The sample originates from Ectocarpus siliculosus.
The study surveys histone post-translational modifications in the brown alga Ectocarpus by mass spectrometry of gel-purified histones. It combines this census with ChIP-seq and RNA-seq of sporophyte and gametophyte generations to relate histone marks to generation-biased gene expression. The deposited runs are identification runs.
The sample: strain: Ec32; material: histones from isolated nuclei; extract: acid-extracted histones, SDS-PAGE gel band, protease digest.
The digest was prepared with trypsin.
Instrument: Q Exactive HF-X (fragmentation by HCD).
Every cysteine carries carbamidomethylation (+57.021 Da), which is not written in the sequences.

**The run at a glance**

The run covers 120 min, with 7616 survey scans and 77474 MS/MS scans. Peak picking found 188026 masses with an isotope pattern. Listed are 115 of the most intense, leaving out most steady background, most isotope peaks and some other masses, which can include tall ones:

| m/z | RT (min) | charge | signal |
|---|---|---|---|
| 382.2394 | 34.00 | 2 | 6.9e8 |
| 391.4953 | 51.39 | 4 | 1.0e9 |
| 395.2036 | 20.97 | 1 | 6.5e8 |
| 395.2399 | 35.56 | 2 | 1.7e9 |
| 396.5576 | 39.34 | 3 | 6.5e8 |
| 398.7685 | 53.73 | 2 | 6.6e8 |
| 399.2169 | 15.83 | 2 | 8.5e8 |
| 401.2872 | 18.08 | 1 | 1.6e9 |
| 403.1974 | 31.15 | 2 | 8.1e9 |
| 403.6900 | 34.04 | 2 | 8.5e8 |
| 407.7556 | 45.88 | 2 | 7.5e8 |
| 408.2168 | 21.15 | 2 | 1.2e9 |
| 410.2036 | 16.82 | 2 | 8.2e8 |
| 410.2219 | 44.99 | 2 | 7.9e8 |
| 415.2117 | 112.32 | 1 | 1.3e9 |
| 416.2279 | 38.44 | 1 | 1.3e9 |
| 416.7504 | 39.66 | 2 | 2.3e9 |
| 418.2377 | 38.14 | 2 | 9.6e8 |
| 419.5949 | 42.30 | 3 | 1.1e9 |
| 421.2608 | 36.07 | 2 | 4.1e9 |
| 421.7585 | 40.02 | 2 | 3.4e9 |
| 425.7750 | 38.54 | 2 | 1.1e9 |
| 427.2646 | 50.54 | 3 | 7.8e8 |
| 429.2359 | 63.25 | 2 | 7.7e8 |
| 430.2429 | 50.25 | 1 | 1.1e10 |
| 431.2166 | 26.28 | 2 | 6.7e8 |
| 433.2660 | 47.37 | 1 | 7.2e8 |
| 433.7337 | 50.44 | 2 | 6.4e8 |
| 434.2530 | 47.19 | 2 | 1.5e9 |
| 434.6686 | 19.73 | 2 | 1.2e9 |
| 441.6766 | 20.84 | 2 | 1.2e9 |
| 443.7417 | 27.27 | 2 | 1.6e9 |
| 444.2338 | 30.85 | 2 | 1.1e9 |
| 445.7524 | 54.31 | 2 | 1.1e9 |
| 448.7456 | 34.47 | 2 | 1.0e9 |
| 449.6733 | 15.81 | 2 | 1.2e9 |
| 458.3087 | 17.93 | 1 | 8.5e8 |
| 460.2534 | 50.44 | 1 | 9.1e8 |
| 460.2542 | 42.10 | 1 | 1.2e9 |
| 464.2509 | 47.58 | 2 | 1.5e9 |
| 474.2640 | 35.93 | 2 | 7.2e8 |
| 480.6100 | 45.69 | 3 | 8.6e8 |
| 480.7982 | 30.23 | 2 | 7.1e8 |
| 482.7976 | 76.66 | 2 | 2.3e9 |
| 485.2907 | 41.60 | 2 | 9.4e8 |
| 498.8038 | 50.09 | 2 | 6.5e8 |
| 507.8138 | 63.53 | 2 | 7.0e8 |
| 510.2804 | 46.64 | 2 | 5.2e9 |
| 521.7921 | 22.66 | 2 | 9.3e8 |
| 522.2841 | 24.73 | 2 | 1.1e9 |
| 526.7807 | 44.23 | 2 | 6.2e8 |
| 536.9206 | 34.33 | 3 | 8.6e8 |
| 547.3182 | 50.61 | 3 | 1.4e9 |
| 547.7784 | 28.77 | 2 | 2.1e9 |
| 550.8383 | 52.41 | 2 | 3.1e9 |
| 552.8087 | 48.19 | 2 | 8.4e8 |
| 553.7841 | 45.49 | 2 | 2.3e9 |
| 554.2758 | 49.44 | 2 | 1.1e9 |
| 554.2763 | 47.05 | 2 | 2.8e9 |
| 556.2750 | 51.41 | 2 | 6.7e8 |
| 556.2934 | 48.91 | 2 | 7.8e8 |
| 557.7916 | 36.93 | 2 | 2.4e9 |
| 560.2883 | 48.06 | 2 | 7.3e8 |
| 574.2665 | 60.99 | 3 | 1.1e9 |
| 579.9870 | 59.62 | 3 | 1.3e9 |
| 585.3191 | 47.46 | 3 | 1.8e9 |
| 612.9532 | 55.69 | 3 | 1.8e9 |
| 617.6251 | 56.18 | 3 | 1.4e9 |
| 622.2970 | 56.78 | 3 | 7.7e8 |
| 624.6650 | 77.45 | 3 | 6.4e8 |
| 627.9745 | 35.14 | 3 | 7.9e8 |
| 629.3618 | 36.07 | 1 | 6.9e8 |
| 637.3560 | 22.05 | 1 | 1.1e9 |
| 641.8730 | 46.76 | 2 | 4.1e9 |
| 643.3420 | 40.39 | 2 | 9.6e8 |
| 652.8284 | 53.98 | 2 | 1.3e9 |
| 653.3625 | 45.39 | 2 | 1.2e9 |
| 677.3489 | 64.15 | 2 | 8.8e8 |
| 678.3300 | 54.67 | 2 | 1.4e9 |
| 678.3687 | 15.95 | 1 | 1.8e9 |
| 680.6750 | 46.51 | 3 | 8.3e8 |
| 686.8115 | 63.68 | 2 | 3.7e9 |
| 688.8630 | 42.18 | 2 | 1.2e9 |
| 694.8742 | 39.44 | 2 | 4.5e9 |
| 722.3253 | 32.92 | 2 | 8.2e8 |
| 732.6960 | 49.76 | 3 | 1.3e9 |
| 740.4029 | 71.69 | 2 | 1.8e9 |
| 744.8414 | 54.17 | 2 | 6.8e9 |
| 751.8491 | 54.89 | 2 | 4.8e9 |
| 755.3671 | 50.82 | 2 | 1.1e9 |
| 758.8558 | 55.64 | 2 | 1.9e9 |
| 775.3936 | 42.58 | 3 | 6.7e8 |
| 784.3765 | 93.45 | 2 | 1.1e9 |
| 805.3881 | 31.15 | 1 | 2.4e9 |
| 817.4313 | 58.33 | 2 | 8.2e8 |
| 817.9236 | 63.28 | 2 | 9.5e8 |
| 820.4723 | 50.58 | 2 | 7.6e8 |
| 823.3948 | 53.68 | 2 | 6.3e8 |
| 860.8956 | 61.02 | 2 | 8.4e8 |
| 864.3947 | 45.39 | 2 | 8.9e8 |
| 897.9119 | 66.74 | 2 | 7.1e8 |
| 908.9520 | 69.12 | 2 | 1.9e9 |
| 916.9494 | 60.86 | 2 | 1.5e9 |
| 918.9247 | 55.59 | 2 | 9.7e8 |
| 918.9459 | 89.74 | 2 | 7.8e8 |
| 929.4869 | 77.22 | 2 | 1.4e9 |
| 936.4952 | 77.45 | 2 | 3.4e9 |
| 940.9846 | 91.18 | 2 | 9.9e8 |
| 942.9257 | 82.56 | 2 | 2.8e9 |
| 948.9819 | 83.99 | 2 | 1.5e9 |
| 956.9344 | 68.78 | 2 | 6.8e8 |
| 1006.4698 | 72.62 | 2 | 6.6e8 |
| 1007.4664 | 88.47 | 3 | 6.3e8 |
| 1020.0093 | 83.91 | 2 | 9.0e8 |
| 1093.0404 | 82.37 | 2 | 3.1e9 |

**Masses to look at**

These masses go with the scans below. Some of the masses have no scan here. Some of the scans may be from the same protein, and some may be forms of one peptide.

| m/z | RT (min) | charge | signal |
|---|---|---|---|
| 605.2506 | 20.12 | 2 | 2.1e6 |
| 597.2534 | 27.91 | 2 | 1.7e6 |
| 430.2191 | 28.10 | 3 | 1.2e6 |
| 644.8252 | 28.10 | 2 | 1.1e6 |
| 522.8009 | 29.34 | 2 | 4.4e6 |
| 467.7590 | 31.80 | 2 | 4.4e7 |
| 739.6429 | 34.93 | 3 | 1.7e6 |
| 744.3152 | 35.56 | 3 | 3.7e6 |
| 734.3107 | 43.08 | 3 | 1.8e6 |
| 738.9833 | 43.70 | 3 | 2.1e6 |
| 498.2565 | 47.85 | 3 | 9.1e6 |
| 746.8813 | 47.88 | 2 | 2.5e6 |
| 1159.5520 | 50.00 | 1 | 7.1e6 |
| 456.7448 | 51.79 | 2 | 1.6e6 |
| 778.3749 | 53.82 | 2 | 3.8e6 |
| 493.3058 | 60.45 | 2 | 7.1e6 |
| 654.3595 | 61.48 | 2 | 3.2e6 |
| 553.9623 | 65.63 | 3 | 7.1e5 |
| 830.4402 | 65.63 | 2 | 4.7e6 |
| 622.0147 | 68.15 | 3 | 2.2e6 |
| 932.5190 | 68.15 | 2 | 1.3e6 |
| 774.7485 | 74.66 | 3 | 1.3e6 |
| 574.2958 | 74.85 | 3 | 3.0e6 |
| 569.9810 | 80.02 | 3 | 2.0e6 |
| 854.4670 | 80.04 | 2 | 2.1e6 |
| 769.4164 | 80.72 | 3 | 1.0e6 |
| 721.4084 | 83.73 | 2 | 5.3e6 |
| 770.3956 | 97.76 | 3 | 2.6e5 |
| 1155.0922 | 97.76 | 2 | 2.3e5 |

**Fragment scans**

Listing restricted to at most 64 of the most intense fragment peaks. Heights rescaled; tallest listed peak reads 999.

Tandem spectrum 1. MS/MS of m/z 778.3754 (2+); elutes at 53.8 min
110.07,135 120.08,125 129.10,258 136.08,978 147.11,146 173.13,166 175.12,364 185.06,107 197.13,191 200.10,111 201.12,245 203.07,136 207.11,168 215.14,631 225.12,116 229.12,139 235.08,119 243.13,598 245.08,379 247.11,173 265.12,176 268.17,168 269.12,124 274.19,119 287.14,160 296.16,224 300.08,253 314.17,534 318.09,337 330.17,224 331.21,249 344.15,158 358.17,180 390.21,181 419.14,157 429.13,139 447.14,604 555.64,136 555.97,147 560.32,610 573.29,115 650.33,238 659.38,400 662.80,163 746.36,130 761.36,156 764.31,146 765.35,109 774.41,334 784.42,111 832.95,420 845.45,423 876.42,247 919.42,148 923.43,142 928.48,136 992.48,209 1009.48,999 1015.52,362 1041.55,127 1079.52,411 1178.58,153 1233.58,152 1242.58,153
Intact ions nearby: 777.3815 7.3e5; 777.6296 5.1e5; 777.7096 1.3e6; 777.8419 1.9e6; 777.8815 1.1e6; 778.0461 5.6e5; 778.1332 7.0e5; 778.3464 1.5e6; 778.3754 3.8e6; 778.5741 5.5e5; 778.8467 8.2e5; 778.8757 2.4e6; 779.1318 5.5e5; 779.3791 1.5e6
Peptide call: ELAYSM[Oxidation]ADVGLNTR (secure)
Peak assignments:
* 136.08 = Y immonium
* 175.12 = y1
* 215.14 = a2
* 225.12 = b2-H2O
* 243.13 = b2
* 296.16 = b3-H2O
* 314.17 = b3
* 390.21 = y3
* 560.32 = y5
* 659.38 = y6
* 774.41 = y7
* 845.45 = y8
* 928.48 = y9-CH4SO
* 992.48 = y9
* 1015.52 = y10-CH4SO
* 1079.52 = y10
* 1178.58 = y11-CH4SO
* 1242.58 = y11

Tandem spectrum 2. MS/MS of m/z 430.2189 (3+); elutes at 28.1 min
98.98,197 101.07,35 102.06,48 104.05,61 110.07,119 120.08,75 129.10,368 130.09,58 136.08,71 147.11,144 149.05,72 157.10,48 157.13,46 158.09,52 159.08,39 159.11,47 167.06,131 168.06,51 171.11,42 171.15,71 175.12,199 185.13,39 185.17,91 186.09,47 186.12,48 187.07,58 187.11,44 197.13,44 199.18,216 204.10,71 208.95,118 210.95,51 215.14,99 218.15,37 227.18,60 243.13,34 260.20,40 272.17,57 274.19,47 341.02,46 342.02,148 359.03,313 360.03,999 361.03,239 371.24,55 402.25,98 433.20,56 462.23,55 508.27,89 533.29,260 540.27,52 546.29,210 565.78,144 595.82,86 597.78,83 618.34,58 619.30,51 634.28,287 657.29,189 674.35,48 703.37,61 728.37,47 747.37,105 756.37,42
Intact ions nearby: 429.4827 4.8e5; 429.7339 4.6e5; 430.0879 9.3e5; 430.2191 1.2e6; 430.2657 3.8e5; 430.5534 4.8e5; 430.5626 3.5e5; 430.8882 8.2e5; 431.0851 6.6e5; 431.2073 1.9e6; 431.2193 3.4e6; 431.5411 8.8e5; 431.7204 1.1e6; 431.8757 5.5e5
Peptide call: DRPSSGGVMQVR (probable)
Peak assignments:
* 101.07 = Q immonium
* 104.05 = M immonium
* 158.09 = y1-NH3
* 175.12 = y1
* 274.19 = y2
* 533.29 = y4
* 657.29 = b7
* 728.37 = a8
* 756.37 = b8

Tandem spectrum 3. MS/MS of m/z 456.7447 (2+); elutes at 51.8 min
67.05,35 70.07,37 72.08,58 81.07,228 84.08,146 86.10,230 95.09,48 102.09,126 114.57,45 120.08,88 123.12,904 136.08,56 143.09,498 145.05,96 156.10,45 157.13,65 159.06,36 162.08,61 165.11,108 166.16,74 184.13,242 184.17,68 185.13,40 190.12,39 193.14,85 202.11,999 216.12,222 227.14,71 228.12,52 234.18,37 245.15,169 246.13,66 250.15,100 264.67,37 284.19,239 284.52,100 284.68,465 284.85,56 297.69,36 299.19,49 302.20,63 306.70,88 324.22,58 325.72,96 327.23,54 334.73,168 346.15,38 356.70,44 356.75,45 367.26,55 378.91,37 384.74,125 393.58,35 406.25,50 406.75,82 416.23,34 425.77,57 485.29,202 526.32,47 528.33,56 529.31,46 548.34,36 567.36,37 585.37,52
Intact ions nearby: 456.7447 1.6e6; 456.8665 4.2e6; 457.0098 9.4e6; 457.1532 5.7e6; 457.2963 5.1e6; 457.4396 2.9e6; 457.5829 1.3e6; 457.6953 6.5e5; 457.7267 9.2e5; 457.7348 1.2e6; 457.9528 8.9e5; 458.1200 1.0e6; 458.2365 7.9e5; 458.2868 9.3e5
Peptide call: unidentified

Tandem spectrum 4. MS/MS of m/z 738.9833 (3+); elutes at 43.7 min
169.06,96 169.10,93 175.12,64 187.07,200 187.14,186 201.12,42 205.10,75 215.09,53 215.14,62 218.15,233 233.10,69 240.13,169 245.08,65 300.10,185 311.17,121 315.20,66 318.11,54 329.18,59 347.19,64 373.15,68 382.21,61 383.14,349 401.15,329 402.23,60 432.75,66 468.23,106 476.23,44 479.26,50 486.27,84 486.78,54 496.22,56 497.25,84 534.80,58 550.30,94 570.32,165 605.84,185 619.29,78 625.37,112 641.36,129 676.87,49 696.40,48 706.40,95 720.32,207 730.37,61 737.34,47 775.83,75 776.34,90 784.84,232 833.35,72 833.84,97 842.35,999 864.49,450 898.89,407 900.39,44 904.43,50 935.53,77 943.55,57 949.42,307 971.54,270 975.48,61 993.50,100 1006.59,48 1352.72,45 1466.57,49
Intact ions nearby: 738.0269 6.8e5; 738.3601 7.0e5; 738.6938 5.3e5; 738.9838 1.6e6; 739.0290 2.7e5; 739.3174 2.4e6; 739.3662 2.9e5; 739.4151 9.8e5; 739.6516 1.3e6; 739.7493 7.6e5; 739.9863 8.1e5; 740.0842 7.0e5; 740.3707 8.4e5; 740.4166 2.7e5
Peptide call: EGMTIDESDEDNK[Methyl]NFEEAK (probable)
Peak assignments:
* 169.06 = b2-H2O
* 187.07 = b2
* 187.14 = TI-CO internal
* 201.12 = y2-NH3
* 205.10 = MT-CO internal
* 215.09 = MT-H2O internal
* 215.14 = TI internal
* 218.15 = y2
* 233.10 = MT internal
* 245.08 = DE internal
* 300.10 = b3-H2O
* 318.11 = b3
* 329.18 = y3-H2O
* 347.19 = y3
* 401.15 = b4-H2O
* 476.23 = y4
* 497.25 = y8++
* 619.29 = y10++
* 720.32 = y12++
* 737.34 = y6
* 775.83 = y13-H2O++
* 776.34 = y13-H2O++ iso1
* 784.84 = y13++
* 833.35 = y14-H2O++
* 833.84 = y14-NH3++
* 842.35 = y14++
* 898.89 = y15++
* 949.42 = y16++
* 993.50 = y8

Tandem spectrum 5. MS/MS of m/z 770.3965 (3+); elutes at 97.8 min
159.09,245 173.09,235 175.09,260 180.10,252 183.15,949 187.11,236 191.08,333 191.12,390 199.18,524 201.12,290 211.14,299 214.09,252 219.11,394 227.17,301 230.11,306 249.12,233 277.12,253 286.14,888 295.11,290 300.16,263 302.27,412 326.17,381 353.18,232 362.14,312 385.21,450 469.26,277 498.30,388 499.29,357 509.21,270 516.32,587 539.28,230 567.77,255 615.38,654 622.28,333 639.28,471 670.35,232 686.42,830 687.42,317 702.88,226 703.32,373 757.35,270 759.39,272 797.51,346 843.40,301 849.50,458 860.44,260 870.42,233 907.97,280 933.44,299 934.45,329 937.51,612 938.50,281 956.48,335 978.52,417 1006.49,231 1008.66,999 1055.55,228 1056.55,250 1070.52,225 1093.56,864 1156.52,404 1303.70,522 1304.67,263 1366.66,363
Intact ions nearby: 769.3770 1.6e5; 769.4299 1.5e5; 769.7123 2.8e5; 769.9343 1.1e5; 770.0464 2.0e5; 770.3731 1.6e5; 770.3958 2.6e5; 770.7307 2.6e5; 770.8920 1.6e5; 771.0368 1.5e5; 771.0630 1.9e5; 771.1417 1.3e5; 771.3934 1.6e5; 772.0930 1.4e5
Peptide call: GVEVLFM[Oxidation]VDPIDEYAVQQLK (secure)
Peak assignments:
* 286.14 = b3
* 326.17 = DPI internal
* 362.14 = M[Oxidation]VD internal
* 385.21 = b4
* 498.30 = b5
* 499.29 = y4-NH3
* 509.21 = FM[Oxidation]VD internal
* 516.32 = y4
* 615.38 = y5
* 686.42 = y6
* 759.39 = y13++
* 849.50 = y7
* 978.52 = y8
* 1006.49 = b9
* 1093.56 = y9
* 1303.70 = y11

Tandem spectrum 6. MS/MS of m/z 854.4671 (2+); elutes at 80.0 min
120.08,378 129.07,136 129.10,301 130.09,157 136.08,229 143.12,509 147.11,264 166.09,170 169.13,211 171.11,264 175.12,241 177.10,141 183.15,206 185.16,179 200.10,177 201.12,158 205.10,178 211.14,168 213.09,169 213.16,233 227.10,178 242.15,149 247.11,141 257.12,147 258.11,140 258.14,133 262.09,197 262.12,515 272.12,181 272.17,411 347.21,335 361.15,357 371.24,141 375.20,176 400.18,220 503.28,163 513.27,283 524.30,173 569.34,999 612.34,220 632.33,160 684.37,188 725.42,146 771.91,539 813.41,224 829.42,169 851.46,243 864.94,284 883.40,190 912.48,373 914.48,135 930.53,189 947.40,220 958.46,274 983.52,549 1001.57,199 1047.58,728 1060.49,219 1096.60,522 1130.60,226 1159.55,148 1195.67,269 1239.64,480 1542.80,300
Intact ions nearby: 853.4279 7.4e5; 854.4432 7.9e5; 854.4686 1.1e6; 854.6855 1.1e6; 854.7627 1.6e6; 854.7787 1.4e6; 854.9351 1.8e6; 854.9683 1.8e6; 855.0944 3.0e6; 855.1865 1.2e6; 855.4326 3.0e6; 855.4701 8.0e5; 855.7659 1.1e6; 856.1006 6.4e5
Peptide call: GAAEALVLAVEDPTVPR (secure)
Peak assignments:
* 129.07 = b2
* 175.12 = y1
* 200.10 = b3
* 272.12 = AAE internal
* 272.17 = y2
* 400.18 = b5
* 513.27 = b6
* 569.34 = y5
* 612.34 = b7
* 684.37 = y6
* 725.42 = b8
* 813.41 = y7
* 912.48 = y8
* 983.52 = y9
* 1096.60 = y10
* 1195.67 = y11
Probable co-eluting peptide: EHSFFGGQGIVGAQVPVGTGLAFASK/3 at m/z 854.44, with y1 147.11, y9 851.46, b9 947.40, y11 1047.58, b10 1060.49, b11 1159.55

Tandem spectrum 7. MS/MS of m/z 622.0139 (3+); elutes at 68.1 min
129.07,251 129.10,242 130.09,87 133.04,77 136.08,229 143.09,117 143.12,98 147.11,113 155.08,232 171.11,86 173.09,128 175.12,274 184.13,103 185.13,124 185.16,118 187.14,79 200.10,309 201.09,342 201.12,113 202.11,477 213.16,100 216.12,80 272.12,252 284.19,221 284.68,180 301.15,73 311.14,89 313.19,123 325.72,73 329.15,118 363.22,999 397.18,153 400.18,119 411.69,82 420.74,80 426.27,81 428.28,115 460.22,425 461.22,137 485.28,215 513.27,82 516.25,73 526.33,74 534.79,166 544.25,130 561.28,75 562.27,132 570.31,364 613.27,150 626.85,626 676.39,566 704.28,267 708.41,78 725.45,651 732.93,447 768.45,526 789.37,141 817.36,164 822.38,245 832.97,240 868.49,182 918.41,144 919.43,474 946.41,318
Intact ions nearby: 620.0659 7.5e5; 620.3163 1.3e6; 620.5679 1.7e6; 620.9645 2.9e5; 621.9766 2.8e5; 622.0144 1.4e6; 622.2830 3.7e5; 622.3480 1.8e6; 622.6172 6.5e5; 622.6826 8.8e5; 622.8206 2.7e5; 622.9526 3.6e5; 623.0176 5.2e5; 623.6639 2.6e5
Relative to scan 6, the neutral mass is about 156.10 Da heavier. The peaks in common include that scan's b2, b3, b5, b6 and y1. Moved by the same mass: scan 6's y2 to 428.28 (y3 here), y5 to 725.45 (y6 here).
Peptide call: GAAEALVLAVEDPTVPRR (secure)
Peak assignments:
* 129.07 = b2
* 143.12 = AV-CO internal
* 171.11 = AV internal
* 173.09 = AE-CO internal
* 175.12 = y1
* 185.13 = AL internal
* 185.16 = LV-CO internal
* 200.10 = b3
* 201.09 = AE internal
* 201.12 = TV internal
* 213.16 = LV internal
* 272.12 = AAE internal
* 301.15 = a4
* 311.14 = b4-H2O
* 329.15 = b4
* 363.22 = y6++
* 400.18 = b5
* 420.74 = y7++
* 428.28 = y3
* 513.27 = b6
* 534.79 = y9++
* 570.31 = y10++
* 626.85 = y11++
* 676.39 = y12++
* 725.45 = y6
* 732.93 = y13++
* 768.45 = y14++
* 832.97 = y15++
* 868.49 = y16++

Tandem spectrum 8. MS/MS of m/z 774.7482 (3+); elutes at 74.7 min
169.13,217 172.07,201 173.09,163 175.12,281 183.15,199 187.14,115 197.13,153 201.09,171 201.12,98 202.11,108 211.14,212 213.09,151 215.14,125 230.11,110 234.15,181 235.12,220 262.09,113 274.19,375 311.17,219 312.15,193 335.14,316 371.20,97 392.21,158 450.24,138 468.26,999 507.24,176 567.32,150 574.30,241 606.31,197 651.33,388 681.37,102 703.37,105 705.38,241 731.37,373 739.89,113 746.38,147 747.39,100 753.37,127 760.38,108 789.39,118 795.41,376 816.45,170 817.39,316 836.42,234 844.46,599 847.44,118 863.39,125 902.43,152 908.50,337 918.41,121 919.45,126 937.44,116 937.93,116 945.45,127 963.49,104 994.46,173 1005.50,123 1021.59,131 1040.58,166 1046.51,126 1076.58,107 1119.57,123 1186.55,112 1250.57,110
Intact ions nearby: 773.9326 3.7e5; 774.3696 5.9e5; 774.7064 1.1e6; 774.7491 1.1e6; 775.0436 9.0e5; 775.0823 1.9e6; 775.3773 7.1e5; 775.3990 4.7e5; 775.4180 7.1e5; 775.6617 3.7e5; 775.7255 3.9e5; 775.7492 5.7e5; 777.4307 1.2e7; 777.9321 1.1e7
Peptide call: IPVGSYGGLPVNM[Oxidation]LLNNVPHSK (secure)
Peak assignments:
* 183.15 = a2
* 211.14 = b2
* 234.15 = y2
* 311.17 = PVN internal
* 450.24 = y4-H2O
* 468.26 = y4
* 681.37 = y6
* 731.37 = b8
* 739.89 = y13++
* 795.41 = y7
* 844.46 = b9
* 908.50 = y8
* 1021.59 = y9
* 1040.58 = b11

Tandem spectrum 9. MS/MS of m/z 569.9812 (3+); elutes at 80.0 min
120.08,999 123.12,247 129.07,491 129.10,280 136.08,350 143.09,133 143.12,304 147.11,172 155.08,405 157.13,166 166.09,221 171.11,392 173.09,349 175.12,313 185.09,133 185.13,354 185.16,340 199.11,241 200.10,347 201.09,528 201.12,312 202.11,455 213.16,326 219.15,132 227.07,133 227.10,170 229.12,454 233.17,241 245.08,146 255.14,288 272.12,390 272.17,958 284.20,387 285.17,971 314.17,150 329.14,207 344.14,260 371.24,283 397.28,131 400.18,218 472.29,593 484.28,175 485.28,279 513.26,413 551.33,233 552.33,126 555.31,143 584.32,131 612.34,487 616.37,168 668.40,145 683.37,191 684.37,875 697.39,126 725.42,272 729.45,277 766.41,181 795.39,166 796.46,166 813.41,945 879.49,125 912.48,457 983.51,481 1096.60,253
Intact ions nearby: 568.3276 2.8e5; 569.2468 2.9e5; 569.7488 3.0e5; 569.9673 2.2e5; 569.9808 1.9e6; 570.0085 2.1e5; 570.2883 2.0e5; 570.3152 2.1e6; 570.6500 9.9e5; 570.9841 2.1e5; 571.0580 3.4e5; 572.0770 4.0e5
The same neutral mass as scan 6, at another charge and at about the same time. The peaks in common include scan 6's b8, y1, y2, y6, y7, y8, y9 and y10.
Peptide call: GAAEALVLAVEDPTVPR (secure)
Peak assignments:
* 129.07 = b2
* 143.12 = AV-CO internal
* 157.13 = AL-CO internal
* 171.11 = AV internal
* 173.09 = AE-CO internal
* 175.12 = y1
* 185.13 = AL internal
* 185.16 = LV-CO internal
* 199.11 = PT internal
* 200.10 = b3
* 201.09 = AE internal
* 201.12 = TV internal
* 213.16 = LV internal
* 227.07 = ED-H2O internal
* 229.12 = VE internal
* 245.08 = ED internal
* 255.14 = y2-NH3
* 272.12 = AAE internal
* 272.17 = y2
* 284.20 = ALV internal
* 285.17 = y5++
* 314.17 = EAL internal
* 329.14 = b4
* 344.14 = VED internal
* 371.24 = y3
* 397.28 = ALVL internal
* 400.18 = b5
* 472.29 = y4
* 513.26 = b6
* 551.33 = y5-H2O
* 612.34 = b7
* 684.37 = y6
* 725.42 = b8
* 795.39 = y7-H2O
* 796.46 = b9
* 813.41 = y7
* 912.48 = y8
* 983.51 = y9
* 1096.60 = y10

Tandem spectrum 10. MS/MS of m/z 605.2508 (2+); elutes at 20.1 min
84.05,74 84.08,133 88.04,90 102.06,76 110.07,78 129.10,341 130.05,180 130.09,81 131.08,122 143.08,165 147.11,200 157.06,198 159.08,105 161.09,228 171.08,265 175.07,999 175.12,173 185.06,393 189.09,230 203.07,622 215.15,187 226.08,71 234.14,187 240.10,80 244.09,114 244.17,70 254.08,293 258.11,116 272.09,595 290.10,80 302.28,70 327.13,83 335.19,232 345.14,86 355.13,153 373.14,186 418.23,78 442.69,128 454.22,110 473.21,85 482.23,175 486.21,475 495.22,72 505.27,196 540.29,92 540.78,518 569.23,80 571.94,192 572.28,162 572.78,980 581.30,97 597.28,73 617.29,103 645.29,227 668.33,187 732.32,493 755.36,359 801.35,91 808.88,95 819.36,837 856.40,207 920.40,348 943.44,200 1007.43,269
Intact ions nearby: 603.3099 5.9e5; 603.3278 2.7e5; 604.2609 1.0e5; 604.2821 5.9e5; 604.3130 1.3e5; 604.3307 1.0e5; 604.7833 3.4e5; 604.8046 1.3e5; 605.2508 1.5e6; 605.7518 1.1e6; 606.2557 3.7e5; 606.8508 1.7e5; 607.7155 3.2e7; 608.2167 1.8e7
Peptide call: DSSTSSYM[Oxidation]TSK (secure)
Peak assignments:
* 84.08 = K-NH3 immonium
* 88.04 = a1
* 129.10 = y1-H2O
* 130.09 = y1-NH3
* 147.11 = y1
* 161.09 = ST-CO internal
* 171.08 = ST-H2O internal
* 175.07 = a2
* 185.06 = b2-H2O
* 189.09 = ST internal
* 203.07 = b2
* 234.14 = y2
* 272.09 = b3-H2O
* 290.10 = b3
* 335.19 = y3
* 373.14 = b4-H2O
* 482.23 = y4
* 581.30 = y5-CH4SO
* 645.29 = y5
* 668.33 = y6-CH4SO
* 732.32 = y6
* 755.36 = y7-CH4SO
* 801.35 = y7-H2O
* 819.36 = y7
* 856.40 = y8-CH4SO
* 920.40 = y8
* 943.44 = y9-CH4SO
* 1007.43 = y9

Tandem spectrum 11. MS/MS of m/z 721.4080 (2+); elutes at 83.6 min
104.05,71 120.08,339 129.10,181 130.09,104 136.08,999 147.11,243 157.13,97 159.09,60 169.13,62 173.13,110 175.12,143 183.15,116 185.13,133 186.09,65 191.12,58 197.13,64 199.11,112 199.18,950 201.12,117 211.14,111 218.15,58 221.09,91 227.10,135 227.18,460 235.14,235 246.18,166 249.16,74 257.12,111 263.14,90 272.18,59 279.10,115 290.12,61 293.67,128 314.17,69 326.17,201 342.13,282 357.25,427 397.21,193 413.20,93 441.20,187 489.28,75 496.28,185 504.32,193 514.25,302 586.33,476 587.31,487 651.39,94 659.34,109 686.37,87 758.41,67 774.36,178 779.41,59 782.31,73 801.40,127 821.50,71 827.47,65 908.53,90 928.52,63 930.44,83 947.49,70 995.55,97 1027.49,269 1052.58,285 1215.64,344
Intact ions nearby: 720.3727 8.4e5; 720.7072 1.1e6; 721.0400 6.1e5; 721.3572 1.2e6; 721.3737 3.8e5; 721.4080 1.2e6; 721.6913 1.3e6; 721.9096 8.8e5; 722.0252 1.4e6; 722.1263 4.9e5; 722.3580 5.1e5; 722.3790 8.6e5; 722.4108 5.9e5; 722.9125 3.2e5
Peptide call: LLYGSSVAFFPIK (secure)
Peak assignments:
* 120.08 = F immonium
* 129.10 = y1-H2O
* 130.09 = y1-NH3
* 136.08 = Y immonium
* 147.11 = y1
* 183.15 = PI-CO internal
* 199.18 = a2
* 211.14 = PI internal
* 221.09 = YG internal
* 227.18 = b2
* 357.25 = y3
* 504.32 = y4
* 651.39 = y5
* 821.50 = y7
* 908.53 = y8
* 995.55 = y9
* 1052.58 = y10
* 1215.64 = y11
Probable co-eluting peptide: LAELDLSM[Oxidation]NDLTGAIPGGLSR/3 at m/z 720.37, with y1 175.12, b2 185.13, b3 314.17, y6 586.33, y9 827.47, y10 928.52

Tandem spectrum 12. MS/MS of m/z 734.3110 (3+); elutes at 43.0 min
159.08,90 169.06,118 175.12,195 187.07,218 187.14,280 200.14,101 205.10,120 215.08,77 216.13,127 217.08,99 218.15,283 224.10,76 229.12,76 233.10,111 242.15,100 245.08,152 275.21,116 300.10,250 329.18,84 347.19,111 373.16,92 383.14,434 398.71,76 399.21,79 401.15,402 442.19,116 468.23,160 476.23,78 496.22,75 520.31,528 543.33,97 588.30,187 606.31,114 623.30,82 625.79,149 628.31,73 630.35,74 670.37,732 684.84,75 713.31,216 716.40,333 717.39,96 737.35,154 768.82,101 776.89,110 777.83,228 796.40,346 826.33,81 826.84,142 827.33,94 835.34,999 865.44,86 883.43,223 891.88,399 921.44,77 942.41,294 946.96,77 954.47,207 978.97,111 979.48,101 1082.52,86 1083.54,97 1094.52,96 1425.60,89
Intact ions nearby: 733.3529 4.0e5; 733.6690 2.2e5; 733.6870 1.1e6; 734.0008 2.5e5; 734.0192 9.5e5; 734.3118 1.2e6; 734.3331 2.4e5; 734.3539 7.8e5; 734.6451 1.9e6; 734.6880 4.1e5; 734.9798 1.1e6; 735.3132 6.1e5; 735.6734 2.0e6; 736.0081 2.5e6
Against scan 4, this peptide measures about 14.02 Da lighter. Recurring here: scan 4's b2, y2, y3, y4 and y6. Moved by the same mass, divided by the ion's charge: scan 4's y8 to 979.48, y12++ to 713.31, y13++ to 777.83, y14++ to 835.34, y15++ to 891.88.
Peptide call: EGMTIDESDEDNKNFEEAK (secure)
Peak assignments:
* 159.08 = a2
* 169.06 = b2-H2O
* 187.07 = b2
* 200.14 = y2-H2O
* 205.10 = MT-CO internal
* 215.08 = MT-H2O internal
* 217.08 = ES internal
* 218.15 = y2
* 229.12 = ID internal
* 233.10 = MT internal
* 245.08 = DE internal
* 300.10 = b3-H2O
* 329.18 = y3-H2O
* 347.19 = y3
* 401.15 = b4-H2O
* 476.23 = y4
* 623.30 = y5
* 713.31 = y12++
* 737.35 = y6
* 768.82 = y13-H2O++
* 777.83 = y13++
* 826.33 = y14-H2O++
* 826.84 = y14-NH3++
* 835.34 = y14++
* 865.44 = y7
* 891.88 = y15++
* 942.41 = y16++
* 979.48 = y8
* 1094.52 = y9
* 1425.60 = y12

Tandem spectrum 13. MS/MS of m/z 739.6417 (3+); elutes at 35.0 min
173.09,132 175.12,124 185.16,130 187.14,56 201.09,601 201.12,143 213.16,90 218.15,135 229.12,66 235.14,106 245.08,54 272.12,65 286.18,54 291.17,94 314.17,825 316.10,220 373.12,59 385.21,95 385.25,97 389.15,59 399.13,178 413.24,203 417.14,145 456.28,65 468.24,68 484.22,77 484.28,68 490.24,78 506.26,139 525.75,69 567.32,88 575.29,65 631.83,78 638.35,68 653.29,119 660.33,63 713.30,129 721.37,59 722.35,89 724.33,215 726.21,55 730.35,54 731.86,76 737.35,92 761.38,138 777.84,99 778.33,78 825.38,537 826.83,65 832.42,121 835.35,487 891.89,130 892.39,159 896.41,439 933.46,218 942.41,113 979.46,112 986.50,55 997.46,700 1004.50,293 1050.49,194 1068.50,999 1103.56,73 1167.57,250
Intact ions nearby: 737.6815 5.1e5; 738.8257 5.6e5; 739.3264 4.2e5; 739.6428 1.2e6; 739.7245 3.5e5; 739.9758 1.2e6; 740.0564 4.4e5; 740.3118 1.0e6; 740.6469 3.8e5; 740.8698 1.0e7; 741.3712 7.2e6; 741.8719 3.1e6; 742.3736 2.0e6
Compared with scan 12, this peptide measures about 15.99 Da heavier. Shared peaks include that scan's y2, y6, y12++, y13++, y14++, y15++ and y16++.
Peptide call: EGM[Oxidation]TIDESDEDNKNFEEAK (probable)
Peak assignments:
* 201.12 = y2-NH3
* 218.15 = y2
* 316.10 = b3-H2O
* 417.14 = b4-H2O
* 490.24 = y8++
* 713.30 = y12++
* 737.35 = y6
* 777.84 = y13++
* 826.83 = y14-NH3++
* 835.35 = y14++
* 891.89 = y15++
* 892.39 = y15++ iso1
* 942.41 = y16++

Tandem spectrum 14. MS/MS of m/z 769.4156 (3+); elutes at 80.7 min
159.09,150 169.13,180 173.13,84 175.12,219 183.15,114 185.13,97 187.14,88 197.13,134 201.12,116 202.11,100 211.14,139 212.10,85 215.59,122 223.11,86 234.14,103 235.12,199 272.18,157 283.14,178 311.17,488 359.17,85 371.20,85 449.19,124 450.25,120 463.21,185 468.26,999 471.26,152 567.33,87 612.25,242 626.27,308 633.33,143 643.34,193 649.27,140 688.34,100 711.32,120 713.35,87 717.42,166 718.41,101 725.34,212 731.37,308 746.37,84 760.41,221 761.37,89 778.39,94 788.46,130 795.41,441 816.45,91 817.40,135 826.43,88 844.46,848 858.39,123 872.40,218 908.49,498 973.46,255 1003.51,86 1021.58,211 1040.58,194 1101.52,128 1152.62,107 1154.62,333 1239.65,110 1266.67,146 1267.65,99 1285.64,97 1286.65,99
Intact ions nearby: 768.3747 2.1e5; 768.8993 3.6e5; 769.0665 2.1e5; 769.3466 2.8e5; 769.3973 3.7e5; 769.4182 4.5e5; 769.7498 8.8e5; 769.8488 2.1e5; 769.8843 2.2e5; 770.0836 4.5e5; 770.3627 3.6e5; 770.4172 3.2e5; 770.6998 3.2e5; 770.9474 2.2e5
Against scan 8, the neutral mass is about 16.00 Da lighter. Recurring here: that scan's b8, b9, b11, y2, y4, y7, y8 and y9.
Peptide call: IPVGSYGGLPVNMLLNNVPHSK (secure)
Peak assignments:
* 169.13 = PV-CO internal
* 183.15 = a2
* 197.13 = PV internal
* 211.14 = b2
* 234.14 = y2
* 235.12 = PH internal
* 311.17 = PVN internal
* 359.17 = NML internal
* 371.20 = y3
* 450.25 = y4-H2O
* 468.26 = y4
* 567.33 = y5
* 731.37 = b8
* 778.39 = y7-NH3
* 795.41 = y7
* 844.46 = b9
* 908.49 = y8
* 1021.58 = y9
* 1040.58 = b11
* 1152.62 = y10
* 1154.62 = b12
* 1266.67 = y11
* 1267.65 = b13-H2O

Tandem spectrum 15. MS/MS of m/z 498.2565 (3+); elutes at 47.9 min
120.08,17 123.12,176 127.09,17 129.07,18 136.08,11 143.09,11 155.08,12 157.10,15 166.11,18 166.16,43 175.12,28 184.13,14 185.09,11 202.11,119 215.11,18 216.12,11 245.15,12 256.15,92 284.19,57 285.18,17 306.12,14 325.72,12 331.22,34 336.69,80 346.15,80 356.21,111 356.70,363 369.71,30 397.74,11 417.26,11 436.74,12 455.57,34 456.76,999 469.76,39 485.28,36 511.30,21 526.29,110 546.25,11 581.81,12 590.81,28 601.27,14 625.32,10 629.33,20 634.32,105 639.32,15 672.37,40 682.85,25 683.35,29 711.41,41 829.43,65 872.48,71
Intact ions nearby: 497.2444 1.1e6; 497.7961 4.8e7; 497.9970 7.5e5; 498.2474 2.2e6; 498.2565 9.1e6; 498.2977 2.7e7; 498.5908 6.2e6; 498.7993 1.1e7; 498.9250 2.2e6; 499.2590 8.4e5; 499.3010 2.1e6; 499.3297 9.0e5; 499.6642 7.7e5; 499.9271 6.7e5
Peptide call: AGPSEPYVVFDRR (probable)
Peak assignments:
* 120.08 = F immonium
* 129.07 = b2
* 136.08 = Y immonium
* 166.11 = y2++
* 175.12 = y1
* 215.11 = y3-NH3++
* 331.22 = y2
* 455.57 = y11+++
* 526.29 = y8++
* 581.81 = y9-H2O++
* 590.81 = y9++
* 625.32 = y10-H2O++
* 634.32 = y10++
* 682.85 = y11++
* 683.35 = y11++ iso1

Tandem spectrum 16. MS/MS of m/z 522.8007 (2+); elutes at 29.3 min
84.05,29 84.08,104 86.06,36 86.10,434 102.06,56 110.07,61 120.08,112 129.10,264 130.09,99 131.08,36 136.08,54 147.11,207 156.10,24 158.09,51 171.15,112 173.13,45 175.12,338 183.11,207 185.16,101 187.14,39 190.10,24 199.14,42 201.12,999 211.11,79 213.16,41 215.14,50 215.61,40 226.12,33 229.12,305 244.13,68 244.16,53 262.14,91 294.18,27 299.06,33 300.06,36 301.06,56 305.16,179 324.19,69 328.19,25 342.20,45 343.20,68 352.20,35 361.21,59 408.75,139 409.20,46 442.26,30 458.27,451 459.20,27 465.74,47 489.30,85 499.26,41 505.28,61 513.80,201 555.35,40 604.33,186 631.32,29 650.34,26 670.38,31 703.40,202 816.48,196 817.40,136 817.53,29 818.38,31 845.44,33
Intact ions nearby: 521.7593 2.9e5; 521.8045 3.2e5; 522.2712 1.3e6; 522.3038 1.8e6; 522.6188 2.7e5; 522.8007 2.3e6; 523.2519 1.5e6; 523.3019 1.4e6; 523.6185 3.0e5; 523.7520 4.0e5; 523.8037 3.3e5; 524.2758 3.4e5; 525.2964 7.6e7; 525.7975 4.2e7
Peptide call: EVLVDKVDK (secure)
Peak assignments:
* 84.05 = E-H2O immonium
* 84.08 = K-NH3 immonium
* 86.10 = L/I immonium
* 102.06 = a1
* 129.10 = y1-H2O
* 130.09 = y1-NH3
* 147.11 = y1
* 185.16 = VL-CO internal
* 201.12 = a2
* 211.11 = b2-H2O
* 213.16 = VL internal
* 229.12 = b2
* 244.13 = y2-H2O
* 262.14 = y2
* 324.19 = b3-H2O
* 328.19 = LVD internal
* 342.20 = b3
* 343.20 = y3-H2O
* 352.20 = y6++
* 361.21 = y3
* 408.75 = y7++
* 442.26 = VDKV internal
* 458.27 = y8++
* 489.30 = y4
* 513.80 = p-H2O++
* 604.33 = y5
* 703.40 = y6
* 816.48 = y7

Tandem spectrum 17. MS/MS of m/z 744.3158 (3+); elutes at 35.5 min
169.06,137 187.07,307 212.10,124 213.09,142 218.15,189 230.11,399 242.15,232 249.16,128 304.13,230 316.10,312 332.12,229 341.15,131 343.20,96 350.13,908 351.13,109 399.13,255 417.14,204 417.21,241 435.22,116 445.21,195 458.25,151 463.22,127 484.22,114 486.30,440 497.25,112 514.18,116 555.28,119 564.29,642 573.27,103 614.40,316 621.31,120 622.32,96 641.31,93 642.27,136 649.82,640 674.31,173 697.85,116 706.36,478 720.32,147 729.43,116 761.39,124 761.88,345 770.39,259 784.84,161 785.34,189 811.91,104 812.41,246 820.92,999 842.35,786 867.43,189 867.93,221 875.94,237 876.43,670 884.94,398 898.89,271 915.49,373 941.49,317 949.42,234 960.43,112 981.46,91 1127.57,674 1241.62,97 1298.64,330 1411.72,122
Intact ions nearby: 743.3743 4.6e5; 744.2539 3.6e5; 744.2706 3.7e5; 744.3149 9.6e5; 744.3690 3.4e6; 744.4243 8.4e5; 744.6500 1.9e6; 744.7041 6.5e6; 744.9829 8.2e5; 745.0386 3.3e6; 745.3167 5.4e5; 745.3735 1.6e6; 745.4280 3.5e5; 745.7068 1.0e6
Peptide call: EGM[Oxidation]TIDESDEDNKNFEE[Methyl]AK (outside chance); EGM[Oxidation]TIDESDEDNK[Methyl]NFEEAK (outside chance)
The site of the modification is ambiguous.
Peak assignments for the leading candidate:
* 169.06 = b2-H2O
* 187.07 = b2
* 218.15 = y2
* 316.10 = b3-H2O
* 343.20 = y3-H2O
* 417.14 = b4-H2O
* 720.32 = y12++
* 784.84 = y13++
* 785.34 = y13++ iso1
* 842.35 = y14++
* 898.89 = y15++
* 949.42 = y16++

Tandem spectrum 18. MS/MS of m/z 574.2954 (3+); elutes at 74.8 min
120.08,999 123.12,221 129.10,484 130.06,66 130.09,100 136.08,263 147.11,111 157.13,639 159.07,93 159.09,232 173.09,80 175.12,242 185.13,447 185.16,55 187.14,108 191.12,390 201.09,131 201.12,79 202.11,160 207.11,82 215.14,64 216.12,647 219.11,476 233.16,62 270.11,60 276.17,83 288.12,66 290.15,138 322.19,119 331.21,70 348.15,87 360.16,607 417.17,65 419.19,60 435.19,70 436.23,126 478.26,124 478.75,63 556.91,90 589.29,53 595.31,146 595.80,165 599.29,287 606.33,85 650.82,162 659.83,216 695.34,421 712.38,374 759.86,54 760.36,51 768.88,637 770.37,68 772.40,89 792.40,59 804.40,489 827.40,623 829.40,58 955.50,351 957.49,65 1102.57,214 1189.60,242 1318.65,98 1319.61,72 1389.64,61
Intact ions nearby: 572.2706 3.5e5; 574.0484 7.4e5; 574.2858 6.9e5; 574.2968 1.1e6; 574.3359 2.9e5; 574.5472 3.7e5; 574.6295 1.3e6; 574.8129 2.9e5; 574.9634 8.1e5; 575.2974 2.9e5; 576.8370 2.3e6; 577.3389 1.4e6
Peptide call: IAFAESFKDIYNFR (secure)
Peak assignments:
* 120.08 = F immonium
* 136.08 = Y immonium
* 157.13 = a2
* 173.09 = AE-CO internal
* 175.12 = y1
* 185.13 = b2
* 191.12 = AF-CO internal
* 201.09 = AE internal
* 219.11 = AF internal
* 270.11 = AES-H2O internal
* 276.17 = FK internal
* 288.12 = AES internal
* 290.15 = AFA internal
* 322.19 = y2
* 348.15 = FAE internal
* 419.19 = AFAE internal
* 435.19 = FAES internal
* 436.23 = y3
* 595.31 = y9++
* 595.80 = y9++ iso1
* 599.29 = y4
* 650.82 = y10-H2O++
* 659.83 = y10++
* 695.34 = y11++
* 712.38 = y5
* 768.88 = y12++
* 804.40 = y13++
* 827.40 = y6
* 955.50 = y7
* 1102.57 = y8
* 1189.60 = y9
* 1318.65 = y10

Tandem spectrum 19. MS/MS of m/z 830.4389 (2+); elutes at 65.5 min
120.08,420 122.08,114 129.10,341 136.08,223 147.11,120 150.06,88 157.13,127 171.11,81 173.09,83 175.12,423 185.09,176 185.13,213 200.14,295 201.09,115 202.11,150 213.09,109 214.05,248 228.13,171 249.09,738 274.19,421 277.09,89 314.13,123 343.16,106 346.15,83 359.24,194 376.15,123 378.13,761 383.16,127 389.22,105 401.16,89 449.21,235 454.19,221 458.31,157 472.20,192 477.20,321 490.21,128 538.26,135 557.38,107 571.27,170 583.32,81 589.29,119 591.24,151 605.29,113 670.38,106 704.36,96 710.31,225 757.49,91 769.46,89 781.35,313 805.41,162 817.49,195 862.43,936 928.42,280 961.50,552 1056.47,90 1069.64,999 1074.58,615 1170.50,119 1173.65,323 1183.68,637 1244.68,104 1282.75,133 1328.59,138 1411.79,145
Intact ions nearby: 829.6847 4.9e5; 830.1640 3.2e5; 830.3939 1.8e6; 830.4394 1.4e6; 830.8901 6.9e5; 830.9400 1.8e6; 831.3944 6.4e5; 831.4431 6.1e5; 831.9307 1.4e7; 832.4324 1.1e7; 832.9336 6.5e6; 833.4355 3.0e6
Peptide call: TM[Oxidation]EVNPTNSIVVALR (secure)
Peak assignments:
* 175.12 = y1
* 185.09 = b2-CH4SO
* 249.09 = b2
* 314.13 = b3-CH4SO
* 343.16 = EVN internal
* 359.24 = y3
* 376.15 = M[Oxidation]EV internal
* 378.13 = b3
* 449.21 = a4
* 458.31 = y4
* 477.20 = b4
* 557.38 = y5
* 591.24 = b5
* 757.49 = y7
* 1069.64 = y10
* 1183.68 = y11
* 1282.75 = y12
* 1411.79 = y13

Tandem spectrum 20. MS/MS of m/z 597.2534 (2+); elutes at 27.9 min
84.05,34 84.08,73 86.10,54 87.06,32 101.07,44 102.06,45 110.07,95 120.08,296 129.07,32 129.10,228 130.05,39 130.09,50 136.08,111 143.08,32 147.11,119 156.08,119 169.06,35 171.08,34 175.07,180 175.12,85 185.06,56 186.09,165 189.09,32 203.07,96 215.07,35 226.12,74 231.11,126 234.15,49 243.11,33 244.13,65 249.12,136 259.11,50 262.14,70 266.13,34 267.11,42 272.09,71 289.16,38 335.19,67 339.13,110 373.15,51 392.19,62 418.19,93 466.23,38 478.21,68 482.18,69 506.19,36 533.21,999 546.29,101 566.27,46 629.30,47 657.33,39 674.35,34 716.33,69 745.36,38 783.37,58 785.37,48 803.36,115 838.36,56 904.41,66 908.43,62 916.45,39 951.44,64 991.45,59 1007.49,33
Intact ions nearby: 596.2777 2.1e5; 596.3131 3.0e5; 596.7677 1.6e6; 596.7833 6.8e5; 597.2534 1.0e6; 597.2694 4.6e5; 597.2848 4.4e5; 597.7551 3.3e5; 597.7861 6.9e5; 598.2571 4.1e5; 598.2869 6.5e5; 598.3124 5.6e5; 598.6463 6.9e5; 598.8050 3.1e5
Against scan 10, the neutral mass is about 15.99 Da lighter. Recurring here: that scan's b2, y1, y2 and y3. Shifted by that mass: that scan's y4 to 466.23, y5 to 629.30, y6 to 716.33, y7 to 803.36, y8 to 904.41.
Peptide call: DSSTSSYMTSK (secure)
Peak assignments:
* 84.08 = K-NH3 immonium
* 129.10 = y1-H2O
* 130.09 = y1-NH3
* 136.08 = Y immonium
* 147.11 = y1
* 175.07 = a2
* 185.06 = b2-H2O
* 203.07 = b2
* 234.15 = y2
* 272.09 = b3-H2O
* 335.19 = y3
* 466.23 = y4
* 629.30 = y5
* 716.33 = y6
* 803.36 = y7
* 904.41 = y8
* 991.45 = y9

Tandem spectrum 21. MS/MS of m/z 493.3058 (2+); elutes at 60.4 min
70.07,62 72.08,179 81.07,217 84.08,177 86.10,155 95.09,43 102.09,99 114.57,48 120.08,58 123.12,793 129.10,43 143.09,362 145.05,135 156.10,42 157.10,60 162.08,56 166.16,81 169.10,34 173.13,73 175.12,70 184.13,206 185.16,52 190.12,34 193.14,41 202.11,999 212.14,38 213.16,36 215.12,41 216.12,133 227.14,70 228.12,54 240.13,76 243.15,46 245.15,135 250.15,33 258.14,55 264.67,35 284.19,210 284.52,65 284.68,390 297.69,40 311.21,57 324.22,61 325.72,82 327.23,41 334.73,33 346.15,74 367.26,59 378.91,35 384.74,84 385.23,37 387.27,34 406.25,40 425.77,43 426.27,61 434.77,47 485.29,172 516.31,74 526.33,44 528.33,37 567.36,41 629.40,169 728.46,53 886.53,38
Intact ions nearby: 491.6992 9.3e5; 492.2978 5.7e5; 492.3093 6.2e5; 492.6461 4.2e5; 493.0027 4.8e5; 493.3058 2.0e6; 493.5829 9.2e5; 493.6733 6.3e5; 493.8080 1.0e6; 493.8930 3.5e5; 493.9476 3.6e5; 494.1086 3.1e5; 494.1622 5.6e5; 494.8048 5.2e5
Peptide call: VGTVLELVR (secure)
Peak assignments:
* 72.08 = V immonium
* 86.10 = L/I immonium
* 129.10 = a2
* 157.10 = b2
* 175.12 = y1
* 240.13 = b3-H2O
* 258.14 = b3
* 387.27 = y3
* 406.25 = y7-H2O++
* 434.77 = y8-H2O++
* 516.31 = y4
* 629.40 = y5
* 728.46 = y6
* 886.53 = y8

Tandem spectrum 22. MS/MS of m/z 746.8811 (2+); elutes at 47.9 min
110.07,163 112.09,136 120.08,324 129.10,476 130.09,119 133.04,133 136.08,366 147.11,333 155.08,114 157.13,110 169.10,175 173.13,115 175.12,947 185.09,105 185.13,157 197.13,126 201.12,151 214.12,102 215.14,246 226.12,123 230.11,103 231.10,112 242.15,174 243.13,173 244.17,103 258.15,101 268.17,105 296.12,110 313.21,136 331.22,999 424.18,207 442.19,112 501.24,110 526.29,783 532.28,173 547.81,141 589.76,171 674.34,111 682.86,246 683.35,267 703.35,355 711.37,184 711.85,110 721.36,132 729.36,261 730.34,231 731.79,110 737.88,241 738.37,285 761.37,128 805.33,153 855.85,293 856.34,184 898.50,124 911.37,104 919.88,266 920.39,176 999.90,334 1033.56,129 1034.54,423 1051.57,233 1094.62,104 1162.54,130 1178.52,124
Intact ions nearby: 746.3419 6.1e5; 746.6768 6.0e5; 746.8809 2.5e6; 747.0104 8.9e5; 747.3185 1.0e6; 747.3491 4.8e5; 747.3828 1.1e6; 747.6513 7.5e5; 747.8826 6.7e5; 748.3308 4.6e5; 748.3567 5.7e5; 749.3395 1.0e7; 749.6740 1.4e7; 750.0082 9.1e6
Same neutral mass as scan 15, at another charge and at about the same time. Shared peaks include that scan's y1, y2, y8++ and y11++.
Peptide call: AGPSEPYVVFDRR (secure)
Peak assignments:
* 112.09 = R-NH3 immonium
* 120.08 = F immonium
* 136.08 = Y immonium
* 155.08 = GP internal
* 175.12 = y1
* 185.09 = PS internal
* 226.12 = b3
* 331.22 = y2
* 424.18 = b5-H2O
* 442.19 = b5
* 526.29 = y8++
* 674.34 = y11-NH3++
* 682.86 = y11++
* 683.35 = y11++ iso1
* 711.37 = y12++
* 721.36 = PYVVFD internal
* 737.88 = p-H2O++
* 738.37 = p-NH3++
* 1033.56 = y8-H2O
* 1034.54 = y8-NH3
* 1051.57 = y8
* 1162.54 = b11

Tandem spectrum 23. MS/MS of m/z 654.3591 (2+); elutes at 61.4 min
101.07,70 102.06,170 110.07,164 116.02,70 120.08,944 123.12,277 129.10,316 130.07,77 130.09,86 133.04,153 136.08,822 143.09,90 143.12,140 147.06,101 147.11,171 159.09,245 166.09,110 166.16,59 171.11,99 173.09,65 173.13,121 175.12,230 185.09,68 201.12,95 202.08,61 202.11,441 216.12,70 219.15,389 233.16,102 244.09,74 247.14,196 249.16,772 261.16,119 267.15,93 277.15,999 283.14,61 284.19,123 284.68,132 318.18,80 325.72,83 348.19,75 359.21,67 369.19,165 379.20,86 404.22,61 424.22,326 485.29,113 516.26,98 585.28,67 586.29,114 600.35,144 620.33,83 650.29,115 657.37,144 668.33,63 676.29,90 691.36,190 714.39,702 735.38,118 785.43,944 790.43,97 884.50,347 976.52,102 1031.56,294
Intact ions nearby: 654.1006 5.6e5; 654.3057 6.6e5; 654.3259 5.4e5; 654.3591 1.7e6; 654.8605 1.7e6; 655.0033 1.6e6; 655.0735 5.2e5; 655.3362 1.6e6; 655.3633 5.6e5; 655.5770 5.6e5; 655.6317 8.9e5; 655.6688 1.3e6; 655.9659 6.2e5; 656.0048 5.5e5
Peptide call: unidentified

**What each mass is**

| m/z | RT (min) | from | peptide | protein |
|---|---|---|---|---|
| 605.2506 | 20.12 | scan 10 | DSSTSSYM[Oxidation]TSK | HSP2 |
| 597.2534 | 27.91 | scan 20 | DSSTSSYMTSK | HSP2 |
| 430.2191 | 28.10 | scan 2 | DRPSSGGVMQVR | DUF1995 domain-containing protein (D8LQF1) |
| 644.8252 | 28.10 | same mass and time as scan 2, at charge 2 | DRPSSGGVMQVR | DUF1995 domain-containing protein (D8LQF1) |
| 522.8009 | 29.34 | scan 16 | EVLVDKVDK | HSP2 |
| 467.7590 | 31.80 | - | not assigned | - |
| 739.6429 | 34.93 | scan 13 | EGM[Oxidation]TIDESDEDNKNFEEAK | HSP2 |
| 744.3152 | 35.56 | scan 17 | EGM[Oxidation]TIDESDEDNKNFEE[Methyl]AK (only a guess) | HSP2, if the peptide is right |
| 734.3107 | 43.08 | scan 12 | EGMTIDESDEDNKNFEEAK | HSP2 |
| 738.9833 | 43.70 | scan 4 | EGMTIDESDEDNK[Methyl]NFEEAK | HSP2 |
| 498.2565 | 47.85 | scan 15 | AGPSEPYVVFDRR | DUF1995 domain-containing protein (D8LQF1) |
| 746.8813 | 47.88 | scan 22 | AGPSEPYVVFDRR | DUF1995 domain-containing protein (D8LQF1) |
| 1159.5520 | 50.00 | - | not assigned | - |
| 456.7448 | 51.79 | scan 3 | not assigned | - |
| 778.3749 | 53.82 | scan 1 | ELAYSM[Oxidation]ADVGLNTR | DUF1995 domain-containing protein (D8LQF1) |
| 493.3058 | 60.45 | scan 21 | VGTVLELVR | DUF1995 domain-containing protein (D8LQF1) |
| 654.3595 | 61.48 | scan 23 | not assigned | - |
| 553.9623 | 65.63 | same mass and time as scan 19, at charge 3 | TM[Oxidation]EVNPTNSIVVALR | HSP2 |
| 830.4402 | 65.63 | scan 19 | TM[Oxidation]EVNPTNSIVVALR | HSP2 |
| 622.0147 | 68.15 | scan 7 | GAAEALVLAVEDPTVPRR | DUF1995 domain-containing protein (D8LQF1) |
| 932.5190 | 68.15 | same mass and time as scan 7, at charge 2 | GAAEALVLAVEDPTVPRR | DUF1995 domain-containing protein (D8LQF1) |
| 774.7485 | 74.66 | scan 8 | IPVGSYGGLPVNM[Oxidation]LLNNVPHSK | DUF1995 domain-containing protein (D8LQF1) |
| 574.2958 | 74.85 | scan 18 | IAFAESFKDIYNFR | DUF1995 domain-containing protein (D8LQF1) |
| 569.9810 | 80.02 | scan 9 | GAAEALVLAVEDPTVPR | DUF1995 domain-containing protein (D8LQF1) |
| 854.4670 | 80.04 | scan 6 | GAAEALVLAVEDPTVPR | DUF1995 domain-containing protein (D8LQF1) |
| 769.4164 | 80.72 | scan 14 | IPVGSYGGLPVNMLLNNVPHSK | DUF1995 domain-containing protein (D8LQF1) |
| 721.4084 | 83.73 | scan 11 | LLYGSSVAFFPIK | DUF1995 domain-containing protein (D8LQF1) |
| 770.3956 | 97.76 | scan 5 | GVEVLFM[Oxidation]VDPIDEYAVQQLK | HSP2 |
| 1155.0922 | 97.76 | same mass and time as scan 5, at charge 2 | GVEVLFM[Oxidation]VDPIDEYAVQQLK | HSP2 |

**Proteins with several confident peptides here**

- Scans 1, 2, 6, 7, 8, 9, 11, 14, 15, 18, 21 and 22: 9 peptides of DUF1995 domain-containing protein (Esi_0006_0071, D8LQF1). These scans cover residues 163-184, 193-210, 229-251, 347-358, 364-390 and 396-408 of its 442 residues.
- Scans 4, 5, 10, 12, 13, 16, 19 and 20: 5 peptides of Heat shock protein 90 (HSP2, D7FJU9). These scans cover residues 498-517, 530-548, 560-568, 604-614 and 616-630 of its 713 residues. Scan 17 may belong here too.